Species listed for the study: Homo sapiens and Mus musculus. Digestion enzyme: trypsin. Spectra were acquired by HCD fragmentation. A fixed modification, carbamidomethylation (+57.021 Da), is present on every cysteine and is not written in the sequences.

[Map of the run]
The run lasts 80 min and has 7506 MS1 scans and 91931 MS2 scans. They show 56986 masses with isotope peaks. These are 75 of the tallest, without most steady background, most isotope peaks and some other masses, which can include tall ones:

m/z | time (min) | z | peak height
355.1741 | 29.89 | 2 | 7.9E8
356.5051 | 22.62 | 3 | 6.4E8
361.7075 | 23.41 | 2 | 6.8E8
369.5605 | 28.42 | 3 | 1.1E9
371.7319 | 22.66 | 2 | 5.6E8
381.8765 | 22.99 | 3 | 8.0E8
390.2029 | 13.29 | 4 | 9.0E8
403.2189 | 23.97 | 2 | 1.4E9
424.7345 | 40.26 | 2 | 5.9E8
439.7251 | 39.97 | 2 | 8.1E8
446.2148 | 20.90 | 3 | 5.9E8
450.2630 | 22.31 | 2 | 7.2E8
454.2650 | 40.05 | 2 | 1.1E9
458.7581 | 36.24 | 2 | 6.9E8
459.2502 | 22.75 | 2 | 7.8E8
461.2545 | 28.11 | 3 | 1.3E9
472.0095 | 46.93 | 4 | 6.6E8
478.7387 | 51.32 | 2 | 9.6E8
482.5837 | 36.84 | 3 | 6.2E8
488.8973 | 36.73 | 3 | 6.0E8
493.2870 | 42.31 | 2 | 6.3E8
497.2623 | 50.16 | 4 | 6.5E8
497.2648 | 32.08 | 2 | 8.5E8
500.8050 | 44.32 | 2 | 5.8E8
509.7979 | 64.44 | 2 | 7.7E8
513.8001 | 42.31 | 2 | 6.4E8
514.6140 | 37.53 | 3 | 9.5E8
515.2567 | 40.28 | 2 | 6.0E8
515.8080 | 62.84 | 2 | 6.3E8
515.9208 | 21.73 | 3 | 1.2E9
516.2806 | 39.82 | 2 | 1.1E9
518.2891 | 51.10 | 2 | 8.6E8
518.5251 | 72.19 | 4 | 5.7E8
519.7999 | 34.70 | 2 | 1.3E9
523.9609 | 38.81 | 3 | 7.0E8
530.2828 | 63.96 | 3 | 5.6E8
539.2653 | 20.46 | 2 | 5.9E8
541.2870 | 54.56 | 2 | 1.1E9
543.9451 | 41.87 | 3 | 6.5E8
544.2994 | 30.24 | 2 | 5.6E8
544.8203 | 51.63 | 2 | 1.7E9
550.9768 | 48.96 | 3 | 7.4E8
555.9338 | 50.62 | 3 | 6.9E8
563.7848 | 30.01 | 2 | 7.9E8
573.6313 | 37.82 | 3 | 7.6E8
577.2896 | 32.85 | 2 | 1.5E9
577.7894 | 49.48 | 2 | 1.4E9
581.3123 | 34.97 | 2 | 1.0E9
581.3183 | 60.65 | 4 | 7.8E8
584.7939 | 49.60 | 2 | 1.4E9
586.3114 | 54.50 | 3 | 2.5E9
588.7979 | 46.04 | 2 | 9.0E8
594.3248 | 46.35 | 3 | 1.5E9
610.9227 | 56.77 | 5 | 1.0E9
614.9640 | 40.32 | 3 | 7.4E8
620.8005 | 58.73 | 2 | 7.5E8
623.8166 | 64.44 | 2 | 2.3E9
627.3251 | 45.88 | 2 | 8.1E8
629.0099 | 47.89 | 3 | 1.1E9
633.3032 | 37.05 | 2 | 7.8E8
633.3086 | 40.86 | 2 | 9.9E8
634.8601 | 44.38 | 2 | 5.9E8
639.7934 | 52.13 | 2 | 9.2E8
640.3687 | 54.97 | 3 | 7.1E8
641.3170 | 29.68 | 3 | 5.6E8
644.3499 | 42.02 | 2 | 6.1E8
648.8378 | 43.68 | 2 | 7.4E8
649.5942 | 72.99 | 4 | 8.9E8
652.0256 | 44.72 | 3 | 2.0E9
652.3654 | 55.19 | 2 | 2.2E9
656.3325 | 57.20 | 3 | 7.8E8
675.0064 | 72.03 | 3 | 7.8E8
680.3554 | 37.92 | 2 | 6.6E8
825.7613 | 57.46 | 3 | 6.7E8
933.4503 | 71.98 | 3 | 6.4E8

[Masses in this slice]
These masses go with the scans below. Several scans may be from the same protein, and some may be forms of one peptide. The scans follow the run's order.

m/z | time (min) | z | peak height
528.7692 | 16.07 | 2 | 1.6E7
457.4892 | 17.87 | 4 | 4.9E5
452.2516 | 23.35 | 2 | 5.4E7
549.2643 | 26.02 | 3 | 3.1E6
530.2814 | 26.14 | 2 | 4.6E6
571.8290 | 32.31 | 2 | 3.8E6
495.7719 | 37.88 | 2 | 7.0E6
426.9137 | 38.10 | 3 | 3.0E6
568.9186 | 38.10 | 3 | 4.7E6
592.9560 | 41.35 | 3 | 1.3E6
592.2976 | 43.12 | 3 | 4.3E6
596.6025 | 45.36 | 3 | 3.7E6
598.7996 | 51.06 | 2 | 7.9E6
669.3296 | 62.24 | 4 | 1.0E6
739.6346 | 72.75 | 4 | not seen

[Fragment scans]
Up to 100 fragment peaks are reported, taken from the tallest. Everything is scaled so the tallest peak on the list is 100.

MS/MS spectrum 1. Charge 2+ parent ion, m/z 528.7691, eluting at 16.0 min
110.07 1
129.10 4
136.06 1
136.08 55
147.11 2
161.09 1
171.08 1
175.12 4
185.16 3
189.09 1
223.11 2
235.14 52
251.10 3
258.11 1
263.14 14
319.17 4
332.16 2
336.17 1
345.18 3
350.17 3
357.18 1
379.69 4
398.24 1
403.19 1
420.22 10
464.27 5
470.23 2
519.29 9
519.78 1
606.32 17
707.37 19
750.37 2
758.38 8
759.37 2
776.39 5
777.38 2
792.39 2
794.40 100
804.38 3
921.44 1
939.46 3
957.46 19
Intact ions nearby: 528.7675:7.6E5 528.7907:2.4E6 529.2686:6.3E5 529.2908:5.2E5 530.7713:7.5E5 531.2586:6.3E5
Explained peaks: y1 +R (175.12), y3 +GS (319.17), y4 +T (420.22), y5 +V (519.29), y6 +S (606.32), y7 +T (707.37), y8 +S (794.40), y9 +Y (957.46), b2 +VY (263.14), b3 +S (350.17), y4-NH3 (403.19), y7-H2O++ (345.18), y8-H2O (776.39), y9-H2O (939.46), y9-H2O++ (470.23), b3-H2O (332.16), b8-H2O (777.38), a2 (235.14), internal-ST-CO (161.09), internal-ST-H2O (171.08), internal-ST (189.09), internal-YS-CO (223.11), internal-YS (251.10), immonium Y (136.08)
Peptide call: VYSTSVTGSR
ID confidence: firm, 99%
From: SH3 domain-binding glutamic acid-rich-like protein 3 (Sh3bgrl3, Q91VW3)

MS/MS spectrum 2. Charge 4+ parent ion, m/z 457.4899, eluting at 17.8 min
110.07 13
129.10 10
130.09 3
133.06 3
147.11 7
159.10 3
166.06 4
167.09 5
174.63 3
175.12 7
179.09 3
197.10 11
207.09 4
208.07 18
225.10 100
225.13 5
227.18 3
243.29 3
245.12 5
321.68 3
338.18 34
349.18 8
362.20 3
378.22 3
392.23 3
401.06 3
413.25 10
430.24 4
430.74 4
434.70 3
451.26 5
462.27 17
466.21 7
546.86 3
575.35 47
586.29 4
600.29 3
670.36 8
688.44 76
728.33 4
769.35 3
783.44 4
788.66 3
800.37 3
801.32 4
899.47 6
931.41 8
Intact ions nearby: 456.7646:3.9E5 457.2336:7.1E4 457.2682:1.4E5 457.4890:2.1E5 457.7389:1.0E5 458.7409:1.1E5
Explained peaks: y1 +K (147.11), y4 +SAG (362.20), y5+++ +H (167.09), y6 +S (586.29), y9 +SEE (931.41), y9++ (466.21), b6 (670.36), b7 +L (783.44), b7++ (392.23), y1-H2O (129.10), y1-NH3 (130.09), immonium H (110.07)
Peptide call: LSQRGQLLSEESHSAGK
ID confidence: good, 90%
From: Nesprin-1 (Syne1, Q6ZWR6)
Probably mixed in: SHLILSSR, charge 2, m/z 456.77; its peaks: y1 (175.12), b2 (225.10), b3 (338.18), y3 (349.18), y4 (462.27), y5 (575.35), y6 (688.44)

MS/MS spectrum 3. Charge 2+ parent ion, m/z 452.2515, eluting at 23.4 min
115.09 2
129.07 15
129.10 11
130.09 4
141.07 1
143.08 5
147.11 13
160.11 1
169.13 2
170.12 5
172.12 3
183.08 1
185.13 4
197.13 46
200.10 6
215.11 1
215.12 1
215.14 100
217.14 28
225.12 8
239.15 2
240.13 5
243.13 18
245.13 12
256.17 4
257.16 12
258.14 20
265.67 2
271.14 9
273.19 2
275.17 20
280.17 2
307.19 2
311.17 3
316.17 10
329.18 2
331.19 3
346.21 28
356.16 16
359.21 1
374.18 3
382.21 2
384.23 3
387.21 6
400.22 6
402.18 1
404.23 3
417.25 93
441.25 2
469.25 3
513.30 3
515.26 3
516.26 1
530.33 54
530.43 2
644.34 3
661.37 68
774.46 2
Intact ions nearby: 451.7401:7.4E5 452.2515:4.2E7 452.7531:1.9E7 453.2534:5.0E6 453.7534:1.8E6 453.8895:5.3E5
Explained peaks: y1 +K (147.11), y2 +Q (275.17), y3 +A (346.21), y4 +A (417.25), y5 +I (530.33), y5++ (265.67), y6 +M (661.37), y6++ (331.19), y7 +I (774.46), b2 +EI (243.13), b3 +M (374.18), y1-H2O (129.10), y1-NH3 (130.09), y2-H2O (257.16), y2-NH3 (258.14), y3-NH3 (329.18), y4-NH3 (400.22), y5-NH3 (513.30), y6-NH3 (644.34), b2-H2O (225.12), b3-H2O (356.16), b4-H2O (469.25), a2 (215.14), internal-AA-CO (115.09), internal-AA (143.08), internal-IA (185.13), internal-AQ (200.10), internal-IM-CO (217.14), internal-IM (245.13), internal-IAA (256.17), internal-AAQ (271.14), internal-MIA (316.17), internal-IAAQ (384.23), internal-MIAA (387.21)
Peptide call: EIMIAAQK
ID confidence: firm, 99%
From: Cytochrome c oxidase subunit 5B, mitochondrial (Cox5b, P19536)

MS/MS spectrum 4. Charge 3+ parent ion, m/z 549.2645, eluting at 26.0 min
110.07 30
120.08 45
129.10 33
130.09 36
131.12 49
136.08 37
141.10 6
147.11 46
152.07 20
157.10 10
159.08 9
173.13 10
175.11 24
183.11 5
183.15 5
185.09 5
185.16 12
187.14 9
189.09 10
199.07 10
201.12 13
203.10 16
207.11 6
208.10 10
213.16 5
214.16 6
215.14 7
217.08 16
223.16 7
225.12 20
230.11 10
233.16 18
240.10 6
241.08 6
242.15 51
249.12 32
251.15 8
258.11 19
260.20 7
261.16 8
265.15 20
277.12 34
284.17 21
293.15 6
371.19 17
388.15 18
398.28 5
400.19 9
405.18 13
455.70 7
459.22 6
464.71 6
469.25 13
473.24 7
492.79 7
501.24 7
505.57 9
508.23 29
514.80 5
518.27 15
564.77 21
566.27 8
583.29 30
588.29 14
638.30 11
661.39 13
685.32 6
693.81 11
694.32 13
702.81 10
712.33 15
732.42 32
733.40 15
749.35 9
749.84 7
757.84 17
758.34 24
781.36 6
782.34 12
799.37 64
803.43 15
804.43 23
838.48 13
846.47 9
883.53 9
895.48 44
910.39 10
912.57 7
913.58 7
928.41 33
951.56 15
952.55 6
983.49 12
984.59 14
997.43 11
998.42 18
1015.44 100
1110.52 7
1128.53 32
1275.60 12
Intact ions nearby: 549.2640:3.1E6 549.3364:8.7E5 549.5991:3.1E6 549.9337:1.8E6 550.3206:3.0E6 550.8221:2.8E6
Explained peaks: y1 +K (147.11), y2 +H (284.17), y4 +GQ (469.25), y5 +N (583.29), y6 +E (712.33), y7 +S (799.37), y7++ (400.19), y8 +E (928.41), y8++ (464.71), y9 +S (1015.44), y9++ (508.23), y10 +L (1128.53), y10++ (564.77), y11 +F (1275.60), y11++ (638.30), b2 +IQ (242.15), b3 +E (371.19), y1-H2O (129.10), y1-NH3 (130.09), y5-NH3 (566.27), y7-H2O (781.36), y7-NH3 (782.34), y8-H2O (910.39), y8-H2O++ (455.70), y9-H2O (997.43), y9-NH3 (998.42), y10-H2O (1110.52), y12-H2O++ (693.81), y13-H2O++ (757.84), y13-NH3++ (758.34), b2-NH3 (225.12), a2 (214.16), internal-LS-CO (173.13), internal-LS-H2O (183.11), internal-SE-CO (189.09), internal-SE-H2O (199.07), internal-LS (201.12), internal-SE (217.08), internal-QE-CO (230.11), internal-FL-CO (233.16), internal-QE-H2O (240.10), internal-EF-CO (249.12), internal-QE (258.11), internal-FL (261.16), internal-EF (277.12), internal-QEF (405.18), immonium H (110.07), immonium F (120.08), y12-H2O++ 13C (694.32)
Peptide call: IQEFLSESENGQHK
ID confidence: firm, 99%
From: Nesprin-1 (Syne1, Q6ZWR6)

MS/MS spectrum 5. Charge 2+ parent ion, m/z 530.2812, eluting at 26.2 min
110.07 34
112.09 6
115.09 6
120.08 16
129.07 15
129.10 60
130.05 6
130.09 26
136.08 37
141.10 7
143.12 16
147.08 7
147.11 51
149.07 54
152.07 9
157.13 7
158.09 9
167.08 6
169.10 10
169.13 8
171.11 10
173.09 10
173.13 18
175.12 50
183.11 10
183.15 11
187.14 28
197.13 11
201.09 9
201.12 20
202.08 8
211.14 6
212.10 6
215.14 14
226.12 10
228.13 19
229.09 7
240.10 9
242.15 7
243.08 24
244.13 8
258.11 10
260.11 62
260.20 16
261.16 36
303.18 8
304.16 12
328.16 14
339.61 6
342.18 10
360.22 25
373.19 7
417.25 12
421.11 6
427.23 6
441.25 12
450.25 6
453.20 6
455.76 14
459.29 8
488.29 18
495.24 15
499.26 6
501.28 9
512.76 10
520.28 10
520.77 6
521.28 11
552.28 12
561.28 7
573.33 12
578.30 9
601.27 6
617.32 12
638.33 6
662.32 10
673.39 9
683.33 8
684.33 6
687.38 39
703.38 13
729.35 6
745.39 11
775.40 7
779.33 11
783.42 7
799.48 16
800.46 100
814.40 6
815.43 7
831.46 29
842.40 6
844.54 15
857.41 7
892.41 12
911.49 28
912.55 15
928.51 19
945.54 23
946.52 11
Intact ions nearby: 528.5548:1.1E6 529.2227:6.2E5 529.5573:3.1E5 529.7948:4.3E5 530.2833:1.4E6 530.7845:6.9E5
Explained peaks: y1 +K (147.11), y2 +N (261.16), y3 +V (360.22), y4 +V (459.29), y5 +N (573.33), y6 +N (687.38), y7 +L (800.46), y8 +Q (928.51), b2 +MQ (260.11), b3 +L (373.19), b5 +NN (601.27), y1-H2O (129.10), y1-NH3 (130.09), y2-NH3 (244.13), y7-NH3 (783.42), y8-NH3 (911.49), b2-NH3 (243.08), parent-H2O++ (521.28), internal-NNV (328.16), internal-LNN (342.18), internal-NNVV (427.23), internal-LNNV (441.25)
Peptide call: MQLNNVVNK
ID confidence: good, 90%
From: Nesprin-1 (Syne1, Q6ZWR6)

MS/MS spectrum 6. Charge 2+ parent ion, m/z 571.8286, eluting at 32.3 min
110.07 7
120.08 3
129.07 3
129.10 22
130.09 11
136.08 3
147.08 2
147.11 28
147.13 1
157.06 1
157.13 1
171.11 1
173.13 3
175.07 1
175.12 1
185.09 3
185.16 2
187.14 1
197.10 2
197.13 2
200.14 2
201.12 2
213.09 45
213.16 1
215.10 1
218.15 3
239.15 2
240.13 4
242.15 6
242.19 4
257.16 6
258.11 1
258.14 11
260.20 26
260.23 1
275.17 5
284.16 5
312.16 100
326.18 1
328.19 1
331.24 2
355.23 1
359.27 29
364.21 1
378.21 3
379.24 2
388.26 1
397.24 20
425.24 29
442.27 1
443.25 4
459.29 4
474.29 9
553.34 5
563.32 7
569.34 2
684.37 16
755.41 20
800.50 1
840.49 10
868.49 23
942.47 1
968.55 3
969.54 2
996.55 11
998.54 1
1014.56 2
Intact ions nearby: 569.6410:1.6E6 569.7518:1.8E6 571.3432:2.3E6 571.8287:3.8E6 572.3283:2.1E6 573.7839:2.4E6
Explained peaks: y1 +K (147.11), y2 +Q (275.17), y3 +L (388.26), y4 +A (459.29), b5 (569.34), b6 +D (684.37), b7 +A (755.41), b7++ (378.21), b8 +L (868.49), b9 +Q (996.55), y1-H2O (129.10), y1-NH3 (130.09), y2-H2O (257.16), y2-NH3 (258.14), y4-NH3 (442.27), b2-NH3 (197.10), a8 (840.49), a9 (968.55), parent-NH3++ (563.32)
Peptide call: GREILDALQK
ID confidence: firm, 99%
From: Nesprin-1 (Syne1, Q6ZWR6)

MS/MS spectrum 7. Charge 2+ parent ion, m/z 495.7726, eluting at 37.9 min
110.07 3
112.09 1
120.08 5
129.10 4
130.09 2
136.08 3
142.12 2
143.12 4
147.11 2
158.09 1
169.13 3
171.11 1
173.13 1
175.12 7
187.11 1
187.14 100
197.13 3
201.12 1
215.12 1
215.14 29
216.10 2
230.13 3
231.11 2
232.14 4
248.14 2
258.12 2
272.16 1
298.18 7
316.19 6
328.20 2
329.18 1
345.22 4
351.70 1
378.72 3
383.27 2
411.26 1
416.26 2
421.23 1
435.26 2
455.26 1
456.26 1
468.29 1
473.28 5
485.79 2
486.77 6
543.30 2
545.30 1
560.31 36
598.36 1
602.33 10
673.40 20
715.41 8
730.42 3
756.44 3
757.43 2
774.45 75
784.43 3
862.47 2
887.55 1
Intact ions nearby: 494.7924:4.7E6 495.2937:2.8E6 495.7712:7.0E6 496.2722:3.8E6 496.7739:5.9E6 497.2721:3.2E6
Explained peaks: y1 +R (175.12), y3 +LQ (416.26), y4 +E (545.30), y5 +G (602.33), y6 +L (715.41), y7 +F (862.47), y1-NH3 (158.09), b2-H2O (258.12), a2 (248.14), parent-H2O++ (486.77), immonium R-NH3 (112.09), immonium F (120.08)
Peptide call: QFLGELQR
ID confidence: good, 90%
From: Nesprin-1 (Syne1, Q6ZWR6)
Probably mixed in: TLTLSQIGR, charge 2, m/z 494.79; its peaks: b2 (215.14), y2 (232.14), b3 (316.19), y3 (345.22), y4 (473.28), y5 (560.31), y6 (673.40), y7 (774.45)

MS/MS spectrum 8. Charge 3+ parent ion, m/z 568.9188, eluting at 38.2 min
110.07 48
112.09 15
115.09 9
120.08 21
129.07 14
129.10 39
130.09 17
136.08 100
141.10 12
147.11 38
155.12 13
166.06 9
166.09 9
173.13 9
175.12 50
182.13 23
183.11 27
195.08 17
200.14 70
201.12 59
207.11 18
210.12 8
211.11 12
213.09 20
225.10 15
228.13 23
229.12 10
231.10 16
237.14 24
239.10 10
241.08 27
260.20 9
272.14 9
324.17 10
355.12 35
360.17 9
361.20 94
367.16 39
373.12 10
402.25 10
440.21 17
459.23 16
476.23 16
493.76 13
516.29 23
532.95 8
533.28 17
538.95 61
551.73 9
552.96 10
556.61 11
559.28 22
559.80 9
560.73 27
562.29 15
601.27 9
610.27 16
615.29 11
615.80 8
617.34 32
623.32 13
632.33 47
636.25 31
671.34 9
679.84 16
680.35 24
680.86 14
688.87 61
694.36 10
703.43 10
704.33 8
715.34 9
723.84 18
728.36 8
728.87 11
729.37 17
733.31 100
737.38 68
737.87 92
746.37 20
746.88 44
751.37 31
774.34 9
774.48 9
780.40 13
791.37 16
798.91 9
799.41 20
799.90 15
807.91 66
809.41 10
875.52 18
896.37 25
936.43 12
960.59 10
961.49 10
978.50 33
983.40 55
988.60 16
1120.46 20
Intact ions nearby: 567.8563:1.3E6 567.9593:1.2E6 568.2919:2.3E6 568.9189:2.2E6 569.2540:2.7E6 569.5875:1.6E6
Explained peaks: y1 +R (175.12), y2 +W (361.20), y3 +D (476.23), y4 +C (636.25), y5 +P (733.31), y5++ (367.16), y6 +Y (896.37), y7 +S (983.40), y8 +H (1120.46), y8++ (560.73), y9++ +V (610.27), y11++ +NI (723.84), y8-H2O++ (551.73), y9-H2O++ (601.27), b2-H2O (241.08), b3-H2O (355.12), b6-H2O (704.33), b7-H2O (791.37), a2 (231.10), internal-VHS (324.17), internal-PCD (373.12), immonium H (110.07), immonium R-NH3 (112.09), immonium Y (136.08)
Peptide call: EENIVHSYPCDWR
ID confidence: firm, 99%
From: Isoleucine--tRNA ligase, mitochondrial (Iars2, Q8BIJ6)

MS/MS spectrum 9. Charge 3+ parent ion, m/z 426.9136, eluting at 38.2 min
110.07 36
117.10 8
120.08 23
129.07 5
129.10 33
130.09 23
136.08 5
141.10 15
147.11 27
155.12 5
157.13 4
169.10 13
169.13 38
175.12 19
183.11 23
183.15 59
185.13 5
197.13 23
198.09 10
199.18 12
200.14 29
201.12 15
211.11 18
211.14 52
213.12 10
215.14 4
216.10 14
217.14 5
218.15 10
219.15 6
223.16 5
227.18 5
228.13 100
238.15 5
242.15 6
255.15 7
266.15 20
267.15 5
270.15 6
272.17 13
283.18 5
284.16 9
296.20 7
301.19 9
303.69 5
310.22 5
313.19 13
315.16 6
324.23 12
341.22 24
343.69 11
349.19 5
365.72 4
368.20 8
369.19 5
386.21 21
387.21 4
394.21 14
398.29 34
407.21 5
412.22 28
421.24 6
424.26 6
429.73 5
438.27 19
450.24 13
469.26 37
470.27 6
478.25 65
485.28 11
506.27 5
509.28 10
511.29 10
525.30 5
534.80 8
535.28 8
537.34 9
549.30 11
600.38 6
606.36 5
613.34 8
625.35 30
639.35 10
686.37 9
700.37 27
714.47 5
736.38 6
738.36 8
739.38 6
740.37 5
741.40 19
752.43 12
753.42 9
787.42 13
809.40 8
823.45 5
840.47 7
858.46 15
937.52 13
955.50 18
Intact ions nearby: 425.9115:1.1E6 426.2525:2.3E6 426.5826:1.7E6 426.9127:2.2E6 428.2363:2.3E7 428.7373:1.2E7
Explained peaks: y1 +K (147.11), y2 +A (218.15), y3 +M (349.19), y4 +T (450.24), y5 +V (549.30), y6 +H (686.37), y6++ (343.69), y7 +T (787.42), y7++ (394.21), y8 +A (858.46), y8++ (429.73), y9 +P (955.50), y9++ (478.25), y10++ +L (534.80), b2 +PL (211.14), b3 +L (324.23), b7++ (365.72), y1-H2O (129.10), y1-NH3 (130.09), y2-H2O (200.14), y2-NH3 (201.12), y5-H2O++ (266.15), a2 (183.15), parent-NH3+++ (421.24), internal-PAT (270.15), internal-PATHV (506.27), immonium H (110.07)
Peptide call: PLLPATHVTMAK
ID confidence: firm, 99%
From: Isoleucine--tRNA ligase, mitochondrial (Iars2, Q8BIJ6)

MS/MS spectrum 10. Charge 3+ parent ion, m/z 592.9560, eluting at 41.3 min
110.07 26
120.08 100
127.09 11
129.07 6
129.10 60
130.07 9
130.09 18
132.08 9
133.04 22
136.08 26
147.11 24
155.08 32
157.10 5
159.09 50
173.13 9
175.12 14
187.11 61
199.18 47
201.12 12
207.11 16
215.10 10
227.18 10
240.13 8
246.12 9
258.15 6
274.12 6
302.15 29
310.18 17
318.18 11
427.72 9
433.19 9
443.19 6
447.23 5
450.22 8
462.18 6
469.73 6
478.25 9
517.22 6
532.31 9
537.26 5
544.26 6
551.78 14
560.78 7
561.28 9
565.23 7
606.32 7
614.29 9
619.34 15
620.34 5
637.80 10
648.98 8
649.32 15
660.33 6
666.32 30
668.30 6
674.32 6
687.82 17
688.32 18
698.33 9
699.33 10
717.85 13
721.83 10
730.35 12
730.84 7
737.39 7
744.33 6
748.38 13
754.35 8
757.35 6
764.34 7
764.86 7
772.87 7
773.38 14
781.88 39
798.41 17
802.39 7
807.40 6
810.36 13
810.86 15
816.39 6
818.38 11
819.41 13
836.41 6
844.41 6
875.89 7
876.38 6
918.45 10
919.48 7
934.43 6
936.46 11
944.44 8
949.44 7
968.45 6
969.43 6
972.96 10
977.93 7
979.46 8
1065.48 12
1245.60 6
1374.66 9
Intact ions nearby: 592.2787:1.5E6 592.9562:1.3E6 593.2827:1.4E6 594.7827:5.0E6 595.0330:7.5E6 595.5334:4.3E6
Explained peaks: y1 +K (147.11), y3 +GN (318.18), y5 +TL (532.31), y6 +S (619.34), y6++ (310.18), y7 +E (748.38), y8 +A (819.41), y9 +C (979.46), y13++ (717.85), y14++ +Q (781.88), b2 +DV (215.10), b5 +QDR (614.29), b7 +LA (798.41), b13++ (730.35), y1-H2O (129.10), y1-NH3 (130.09), y5-NH3++ (258.15), y8-NH3 (802.39), y14-H2O++ (772.87), y14-NH3++ (773.38), b13-NH3++ (721.83), a2 (187.11), immonium C(cam) (133.04)
Peptide call: DVQDRLACAESTLGNK
ID confidence: firm, 99%
From: Nesprin-1 (Syne1, Q6ZWR6)

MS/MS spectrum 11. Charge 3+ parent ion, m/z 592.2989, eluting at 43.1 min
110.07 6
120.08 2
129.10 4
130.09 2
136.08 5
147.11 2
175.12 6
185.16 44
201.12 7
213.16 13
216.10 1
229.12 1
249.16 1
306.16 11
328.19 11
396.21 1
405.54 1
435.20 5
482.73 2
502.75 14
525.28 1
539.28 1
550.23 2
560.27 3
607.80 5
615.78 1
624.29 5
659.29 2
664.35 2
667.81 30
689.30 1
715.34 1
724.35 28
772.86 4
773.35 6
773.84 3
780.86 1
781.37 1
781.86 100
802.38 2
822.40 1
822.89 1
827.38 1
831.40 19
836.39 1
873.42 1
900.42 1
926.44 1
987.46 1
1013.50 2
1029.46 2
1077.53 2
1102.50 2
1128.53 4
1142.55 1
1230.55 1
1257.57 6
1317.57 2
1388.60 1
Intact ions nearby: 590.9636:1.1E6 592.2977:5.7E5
Explained peaks: y1 +R (175.12), y2 +M (306.16), y3 +E (435.20), y4 +D (550.23), y8++ (502.75), y9++ +D (560.27), y10++ +Q (624.29), y11++ +S (667.81), y12++ +I (724.35), y13++ +D (781.86), y14++ +V (831.40), b2 +LV (213.16), b3 +D (328.19), y5-NH3 (689.30), y6-NH3 (802.38), y7-NH3 (873.42), y8-NH3 (987.46), y9-NH3 (1102.50), y10-NH3 (1230.55), y10-NH3++ (615.78), y12-H2O++ (715.34), y13-H2O++ (772.86), y13-NH3++ (773.35), y14-H2O++ (822.40), y14-NH3++ (822.89), a2 (185.16), internal-IS (201.12), internal-SQ (216.10), internal-DI (229.12)
Peptide call: LVDISQDNALRDEMR
ID confidence: firm, 99%
From: SH3 domain-binding glutamic acid-rich-like protein 3 (Sh3bgrl3, Q91VW3)

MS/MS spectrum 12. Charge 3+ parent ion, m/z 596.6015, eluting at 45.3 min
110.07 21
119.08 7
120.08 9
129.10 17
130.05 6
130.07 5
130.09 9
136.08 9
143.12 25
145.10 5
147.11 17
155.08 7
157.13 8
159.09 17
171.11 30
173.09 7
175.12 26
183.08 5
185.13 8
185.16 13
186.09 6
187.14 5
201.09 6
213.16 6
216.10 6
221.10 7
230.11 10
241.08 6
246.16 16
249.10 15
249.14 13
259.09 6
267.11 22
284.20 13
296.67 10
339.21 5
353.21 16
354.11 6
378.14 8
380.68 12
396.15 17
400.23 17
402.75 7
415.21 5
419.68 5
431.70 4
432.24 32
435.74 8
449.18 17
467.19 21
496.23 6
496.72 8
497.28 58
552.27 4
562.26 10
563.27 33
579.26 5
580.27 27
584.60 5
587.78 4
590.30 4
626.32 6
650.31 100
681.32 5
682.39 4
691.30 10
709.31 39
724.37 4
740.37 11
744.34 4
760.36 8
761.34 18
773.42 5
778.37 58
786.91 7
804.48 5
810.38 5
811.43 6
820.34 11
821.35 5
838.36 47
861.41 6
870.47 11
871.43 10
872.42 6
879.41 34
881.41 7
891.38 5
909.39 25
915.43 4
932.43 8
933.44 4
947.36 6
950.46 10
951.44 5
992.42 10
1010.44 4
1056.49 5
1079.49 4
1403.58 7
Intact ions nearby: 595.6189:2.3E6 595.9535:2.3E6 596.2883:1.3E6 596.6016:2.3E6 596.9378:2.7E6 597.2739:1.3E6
Explained peaks: y1 +R (175.12), y2 +A (246.16), y3 +W (432.24), y4 +M (563.27), y5 +S (650.31), y6 +Q (778.37), y7 +T (879.41), y8 +A (950.46), y9 +E (1079.49), b2 +EH (267.11), b3 +E (396.15), b4 +A (467.19), b5 +L (580.27), b6 +E (709.31), b7 +E (838.36), b7++ (419.68), b8 +A (909.39), b9 +T (1010.44), y3-NH3 (415.21), y6-H2O (760.36), y6-H2O++ (380.68), y7-H2O (861.41), b2-H2O (249.10), b3-H2O (378.14), b4-H2O (449.18), b5-H2O (562.26), b6-H2O (691.30), b7-H2O (820.34), b8-H2O (891.38), b9-H2O (992.42), b9-H2O++ (496.72), a5 (552.27), a6 (681.32), a8 (881.41), internal-AT-CO (145.10), internal-AT-H2O (155.08), internal-AL-CO (157.13), internal-AT (173.09), internal-EA-H2O (183.08), internal-AL (185.13), internal-EA (201.09), internal-QS (216.10), internal-TQ (230.11), internal-EE-H2O (241.08), internal-EE (259.09), immonium H (110.07), immonium W (159.09)
Peptide call: EHEALEEATQSMWAR
ID confidence: good, 90%
From: Nesprin-1 (Syne1, Q6ZWR6)

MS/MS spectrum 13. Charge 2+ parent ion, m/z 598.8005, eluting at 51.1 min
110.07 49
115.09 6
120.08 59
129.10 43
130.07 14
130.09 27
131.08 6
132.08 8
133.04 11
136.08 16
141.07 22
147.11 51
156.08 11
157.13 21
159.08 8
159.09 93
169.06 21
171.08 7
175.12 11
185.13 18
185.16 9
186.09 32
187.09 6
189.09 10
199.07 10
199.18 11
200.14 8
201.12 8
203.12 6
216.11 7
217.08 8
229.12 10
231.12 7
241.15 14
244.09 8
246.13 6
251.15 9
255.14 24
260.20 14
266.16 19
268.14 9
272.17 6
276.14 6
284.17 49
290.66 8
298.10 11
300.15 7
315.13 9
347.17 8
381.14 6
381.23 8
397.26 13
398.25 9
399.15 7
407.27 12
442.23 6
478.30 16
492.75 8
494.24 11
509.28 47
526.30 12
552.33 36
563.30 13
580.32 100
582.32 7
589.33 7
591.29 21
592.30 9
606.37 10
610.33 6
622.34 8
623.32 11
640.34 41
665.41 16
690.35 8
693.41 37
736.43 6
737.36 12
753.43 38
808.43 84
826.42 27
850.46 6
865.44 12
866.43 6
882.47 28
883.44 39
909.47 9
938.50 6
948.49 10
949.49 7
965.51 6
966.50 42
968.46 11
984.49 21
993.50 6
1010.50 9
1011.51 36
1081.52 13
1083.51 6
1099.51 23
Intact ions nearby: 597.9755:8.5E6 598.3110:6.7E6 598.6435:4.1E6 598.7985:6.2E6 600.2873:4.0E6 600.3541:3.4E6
Explained peaks: y1 +K (147.11), y2 +L (260.20), y3 +F (407.27), y4 +A (478.30), y5 +Q (606.37), y6 +F (753.43), y7 +E (882.47), y8 +E (1011.51), b2 +AN (186.09), b3 +E (315.13), y1-H2O (129.10), y1-NH3 (130.09), y5-NH3 (589.33), y7-NH3 (865.44), y8-H2O (993.50), b2-NH3 (169.06), b3-NH3 (298.10), internal-FQA (347.17), internal-FQAF (494.24), immonium F (120.08)
Peptide call: ANEEFQAFLK
ID confidence: firm, 99%
From: Nesprin-1 (Syne1, Q6ZWR6)

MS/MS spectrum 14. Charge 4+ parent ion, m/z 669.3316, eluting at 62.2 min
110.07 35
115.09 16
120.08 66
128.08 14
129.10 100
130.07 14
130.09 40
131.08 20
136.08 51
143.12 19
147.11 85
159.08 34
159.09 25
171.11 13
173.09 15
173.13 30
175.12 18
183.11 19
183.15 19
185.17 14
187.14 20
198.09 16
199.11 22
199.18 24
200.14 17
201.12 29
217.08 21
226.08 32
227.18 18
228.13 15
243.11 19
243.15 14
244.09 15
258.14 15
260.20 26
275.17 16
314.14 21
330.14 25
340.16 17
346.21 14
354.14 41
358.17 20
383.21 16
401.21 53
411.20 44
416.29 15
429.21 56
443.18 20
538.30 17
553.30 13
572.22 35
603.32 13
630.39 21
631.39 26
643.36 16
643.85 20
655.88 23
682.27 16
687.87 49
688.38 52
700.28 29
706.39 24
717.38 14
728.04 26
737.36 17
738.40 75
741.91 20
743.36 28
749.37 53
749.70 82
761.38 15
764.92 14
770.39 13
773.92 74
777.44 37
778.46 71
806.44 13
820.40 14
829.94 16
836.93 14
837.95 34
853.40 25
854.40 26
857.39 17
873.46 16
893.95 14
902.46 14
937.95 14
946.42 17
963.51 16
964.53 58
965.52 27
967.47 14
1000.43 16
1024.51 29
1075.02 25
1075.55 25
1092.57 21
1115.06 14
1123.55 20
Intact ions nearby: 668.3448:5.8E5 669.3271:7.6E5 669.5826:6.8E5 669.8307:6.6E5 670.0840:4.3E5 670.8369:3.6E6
Relative to scan 3, this peptide measures about 1770.81 Da heavier. The peaks in common include scan 3's y1, y2 and y3.
Explained peaks: y1 +K (147.11), y2 +Q (275.17), y3 +A (346.21), y9++ (538.30), y12++ +GLE (687.87), y13++ +T (738.40), y14++ +A (773.92), y15++ +Q (837.95), y16++ +E (902.46), y18++ +DE (1024.51), y19++ +T (1075.02), y20++ +P (1123.55), y20+++ (749.37), y23+++ +GGV (820.40), b2 +AS (159.08), b5 +GGG (330.14), b6 +V (429.21), b11 (1000.43), y1-H2O (129.10), y1-NH3 (130.09), y2-NH3 (258.14), y12-CH4SO++ (655.88), y14-CH4SO++ (741.91), y14-H2O++ (764.92), y16-NH3++ (893.95), y20-NH3++ (1115.06), b3-H2O (198.09), b6-H2O (411.20), a2 (131.08), a6 (401.21), internal-PTD (314.14), internal-QATG (358.17), internal-PTDE (443.18), internal-PTDEE (572.22), y20+++ 13C (749.70)
Peptide call: ASGGGVPTDEEQATGLEREIM[+15.9949]IAAQK
ID confidence: firm, 99%
From: Cytochrome c oxidase subunit 5B, mitochondrial (Cox5b, P19536)

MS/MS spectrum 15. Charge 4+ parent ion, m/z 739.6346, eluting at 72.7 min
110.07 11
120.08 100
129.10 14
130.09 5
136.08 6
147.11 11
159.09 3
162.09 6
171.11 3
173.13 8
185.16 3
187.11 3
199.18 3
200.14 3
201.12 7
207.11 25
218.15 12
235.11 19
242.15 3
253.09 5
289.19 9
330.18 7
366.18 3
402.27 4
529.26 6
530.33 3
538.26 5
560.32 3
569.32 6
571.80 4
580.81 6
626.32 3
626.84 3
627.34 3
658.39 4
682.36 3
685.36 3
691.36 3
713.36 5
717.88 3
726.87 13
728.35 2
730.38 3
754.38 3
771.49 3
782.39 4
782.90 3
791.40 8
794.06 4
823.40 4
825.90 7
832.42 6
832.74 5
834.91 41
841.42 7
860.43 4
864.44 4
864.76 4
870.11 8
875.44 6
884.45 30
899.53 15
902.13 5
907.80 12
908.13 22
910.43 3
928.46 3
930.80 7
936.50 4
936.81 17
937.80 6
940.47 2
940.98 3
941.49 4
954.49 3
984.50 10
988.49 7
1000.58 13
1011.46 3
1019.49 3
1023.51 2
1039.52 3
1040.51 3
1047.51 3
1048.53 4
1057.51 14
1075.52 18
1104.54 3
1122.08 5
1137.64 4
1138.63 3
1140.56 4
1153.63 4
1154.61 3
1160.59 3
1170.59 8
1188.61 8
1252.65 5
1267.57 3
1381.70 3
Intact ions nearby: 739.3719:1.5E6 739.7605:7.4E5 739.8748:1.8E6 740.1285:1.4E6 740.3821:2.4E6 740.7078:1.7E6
Explained peaks: y1 +K (147.11), y2 +A (218.15), y3 +A (289.19), y4 +L (402.27), y5 +Q (530.33), y6 +Q (658.39), y9 +GAL (899.53), y10 +T (1000.58), y11 +H (1137.64), y11++ (569.32), y12 +D (1252.65), y12++ (626.84), y13 +E (1381.70), y13++ (691.36), y14++ +A (726.87), y15++ +E (791.40), y16++ +S (834.91), y17++ +V (884.45), y18++ +I (940.98), y19++ +S (984.50), y20++ +Q (1048.53), y21++ +F (1122.08), y22+++ +H (794.06), y23+++ +D (832.42), y24+++ +L (870.11), y25+++ +L (907.80), y26+++ +S (936.81), b2 +FS (235.11), b6 (713.36), b7 +F (860.43), b8 +Q (988.49), b9 +S (1075.52), b9++ (538.26), b10 +I (1188.61), b19++ (1057.51), y1-H2O (129.10), y1-NH3 (130.09), y2-H2O (200.14), y2-NH3 (201.12), y11-H2O++ (560.32), y13-H2O++ (682.36), y14-H2O++ (717.88), y15-H2O++ (782.39), y16-H2O++ (825.90), y17-H2O++ (875.44), y20-H2O++ (1039.52), b3-H2O (330.18), b9-H2O++ (529.26), b10-H2O (1170.59), b21-H2O++ (1140.56), a2 (207.11), a6 (685.36), internal-VS (187.11), internal-LQ (242.15), internal-DH (253.09), internal-LDH (366.18), immonium H (110.07), immonium F (120.08), y12++ 13C (627.34), y25+++ 13C (908.13), y18++ 13C (941.49)
Peptide call: FSLLDHFQSIVSEAEDHTGALQQLAAK
ID confidence: good, 90%
From: Nesprin-1 (Syne1, Q6ZWR6)

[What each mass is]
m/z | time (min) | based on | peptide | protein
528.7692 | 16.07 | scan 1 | VYSTSVTGSR | Sh3bgrl3
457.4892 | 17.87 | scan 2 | LSQRGQLLSEESHSAGK | Syne1
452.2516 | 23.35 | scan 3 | EIMIAAQK | Cox5b
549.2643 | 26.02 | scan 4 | IQEFLSESENGQHK | Syne1
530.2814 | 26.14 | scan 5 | MQLNNVVNK | Syne1
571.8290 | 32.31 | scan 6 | GREILDALQK | Syne1
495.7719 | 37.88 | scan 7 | QFLGELQR | Syne1
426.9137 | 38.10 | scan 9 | PLLPATHVTMAK | Iars2
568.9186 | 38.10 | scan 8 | EENIVHSYPCDWR | Iars2
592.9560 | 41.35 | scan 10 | DVQDRLACAESTLGNK | Syne1
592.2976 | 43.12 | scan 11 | LVDISQDNALRDEMR | Sh3bgrl3
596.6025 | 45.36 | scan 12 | EHEALEEATQSMWAR | Syne1
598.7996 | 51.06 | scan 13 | ANEEFQAFLK | Syne1
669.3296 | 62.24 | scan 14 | ASGGGVPTDEEQATGLEREIM[+15.9949]IAAQK | Cox5b
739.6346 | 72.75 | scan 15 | FSLLDHFQSIVSEAEDHTGALQQLAAK | Syne1

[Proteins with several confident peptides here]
- Scans 1 and 11: 2 peptides of SH3 domain-binding glutamic acid-rich-like protein 3 (Sh3bgrl3, Q91VW3). These scans cover residues 6-15 and 37-51 of its 93 residues.
- Scans 2, 4, 5, 6, 7, 10, 12, 13 and 15: 9 peptides of Nesprin-1 (Syne1, Q6ZWR6). These scans cover residues 1781-1788, 2490-2499, 2575-2591, 2623-2637, 2640-2655, 2768-2794, 3000-3009, 3105-3118 and 3589-3597 of its 8799 residues.
- Scans 3 and 14: 2 peptides of Cytochrome c oxidase subunit 5B, mitochondrial (Cox5b, P19536). These scans cover residues 31-56 of its 128 residues.
- Scans 8 and 9: 2 peptides of Isoleucine--tRNA ligase, mitochondrial (Iars2, Q8BIJ6). These scans cover residues 375-386 and 456-468 of its 1012 residues.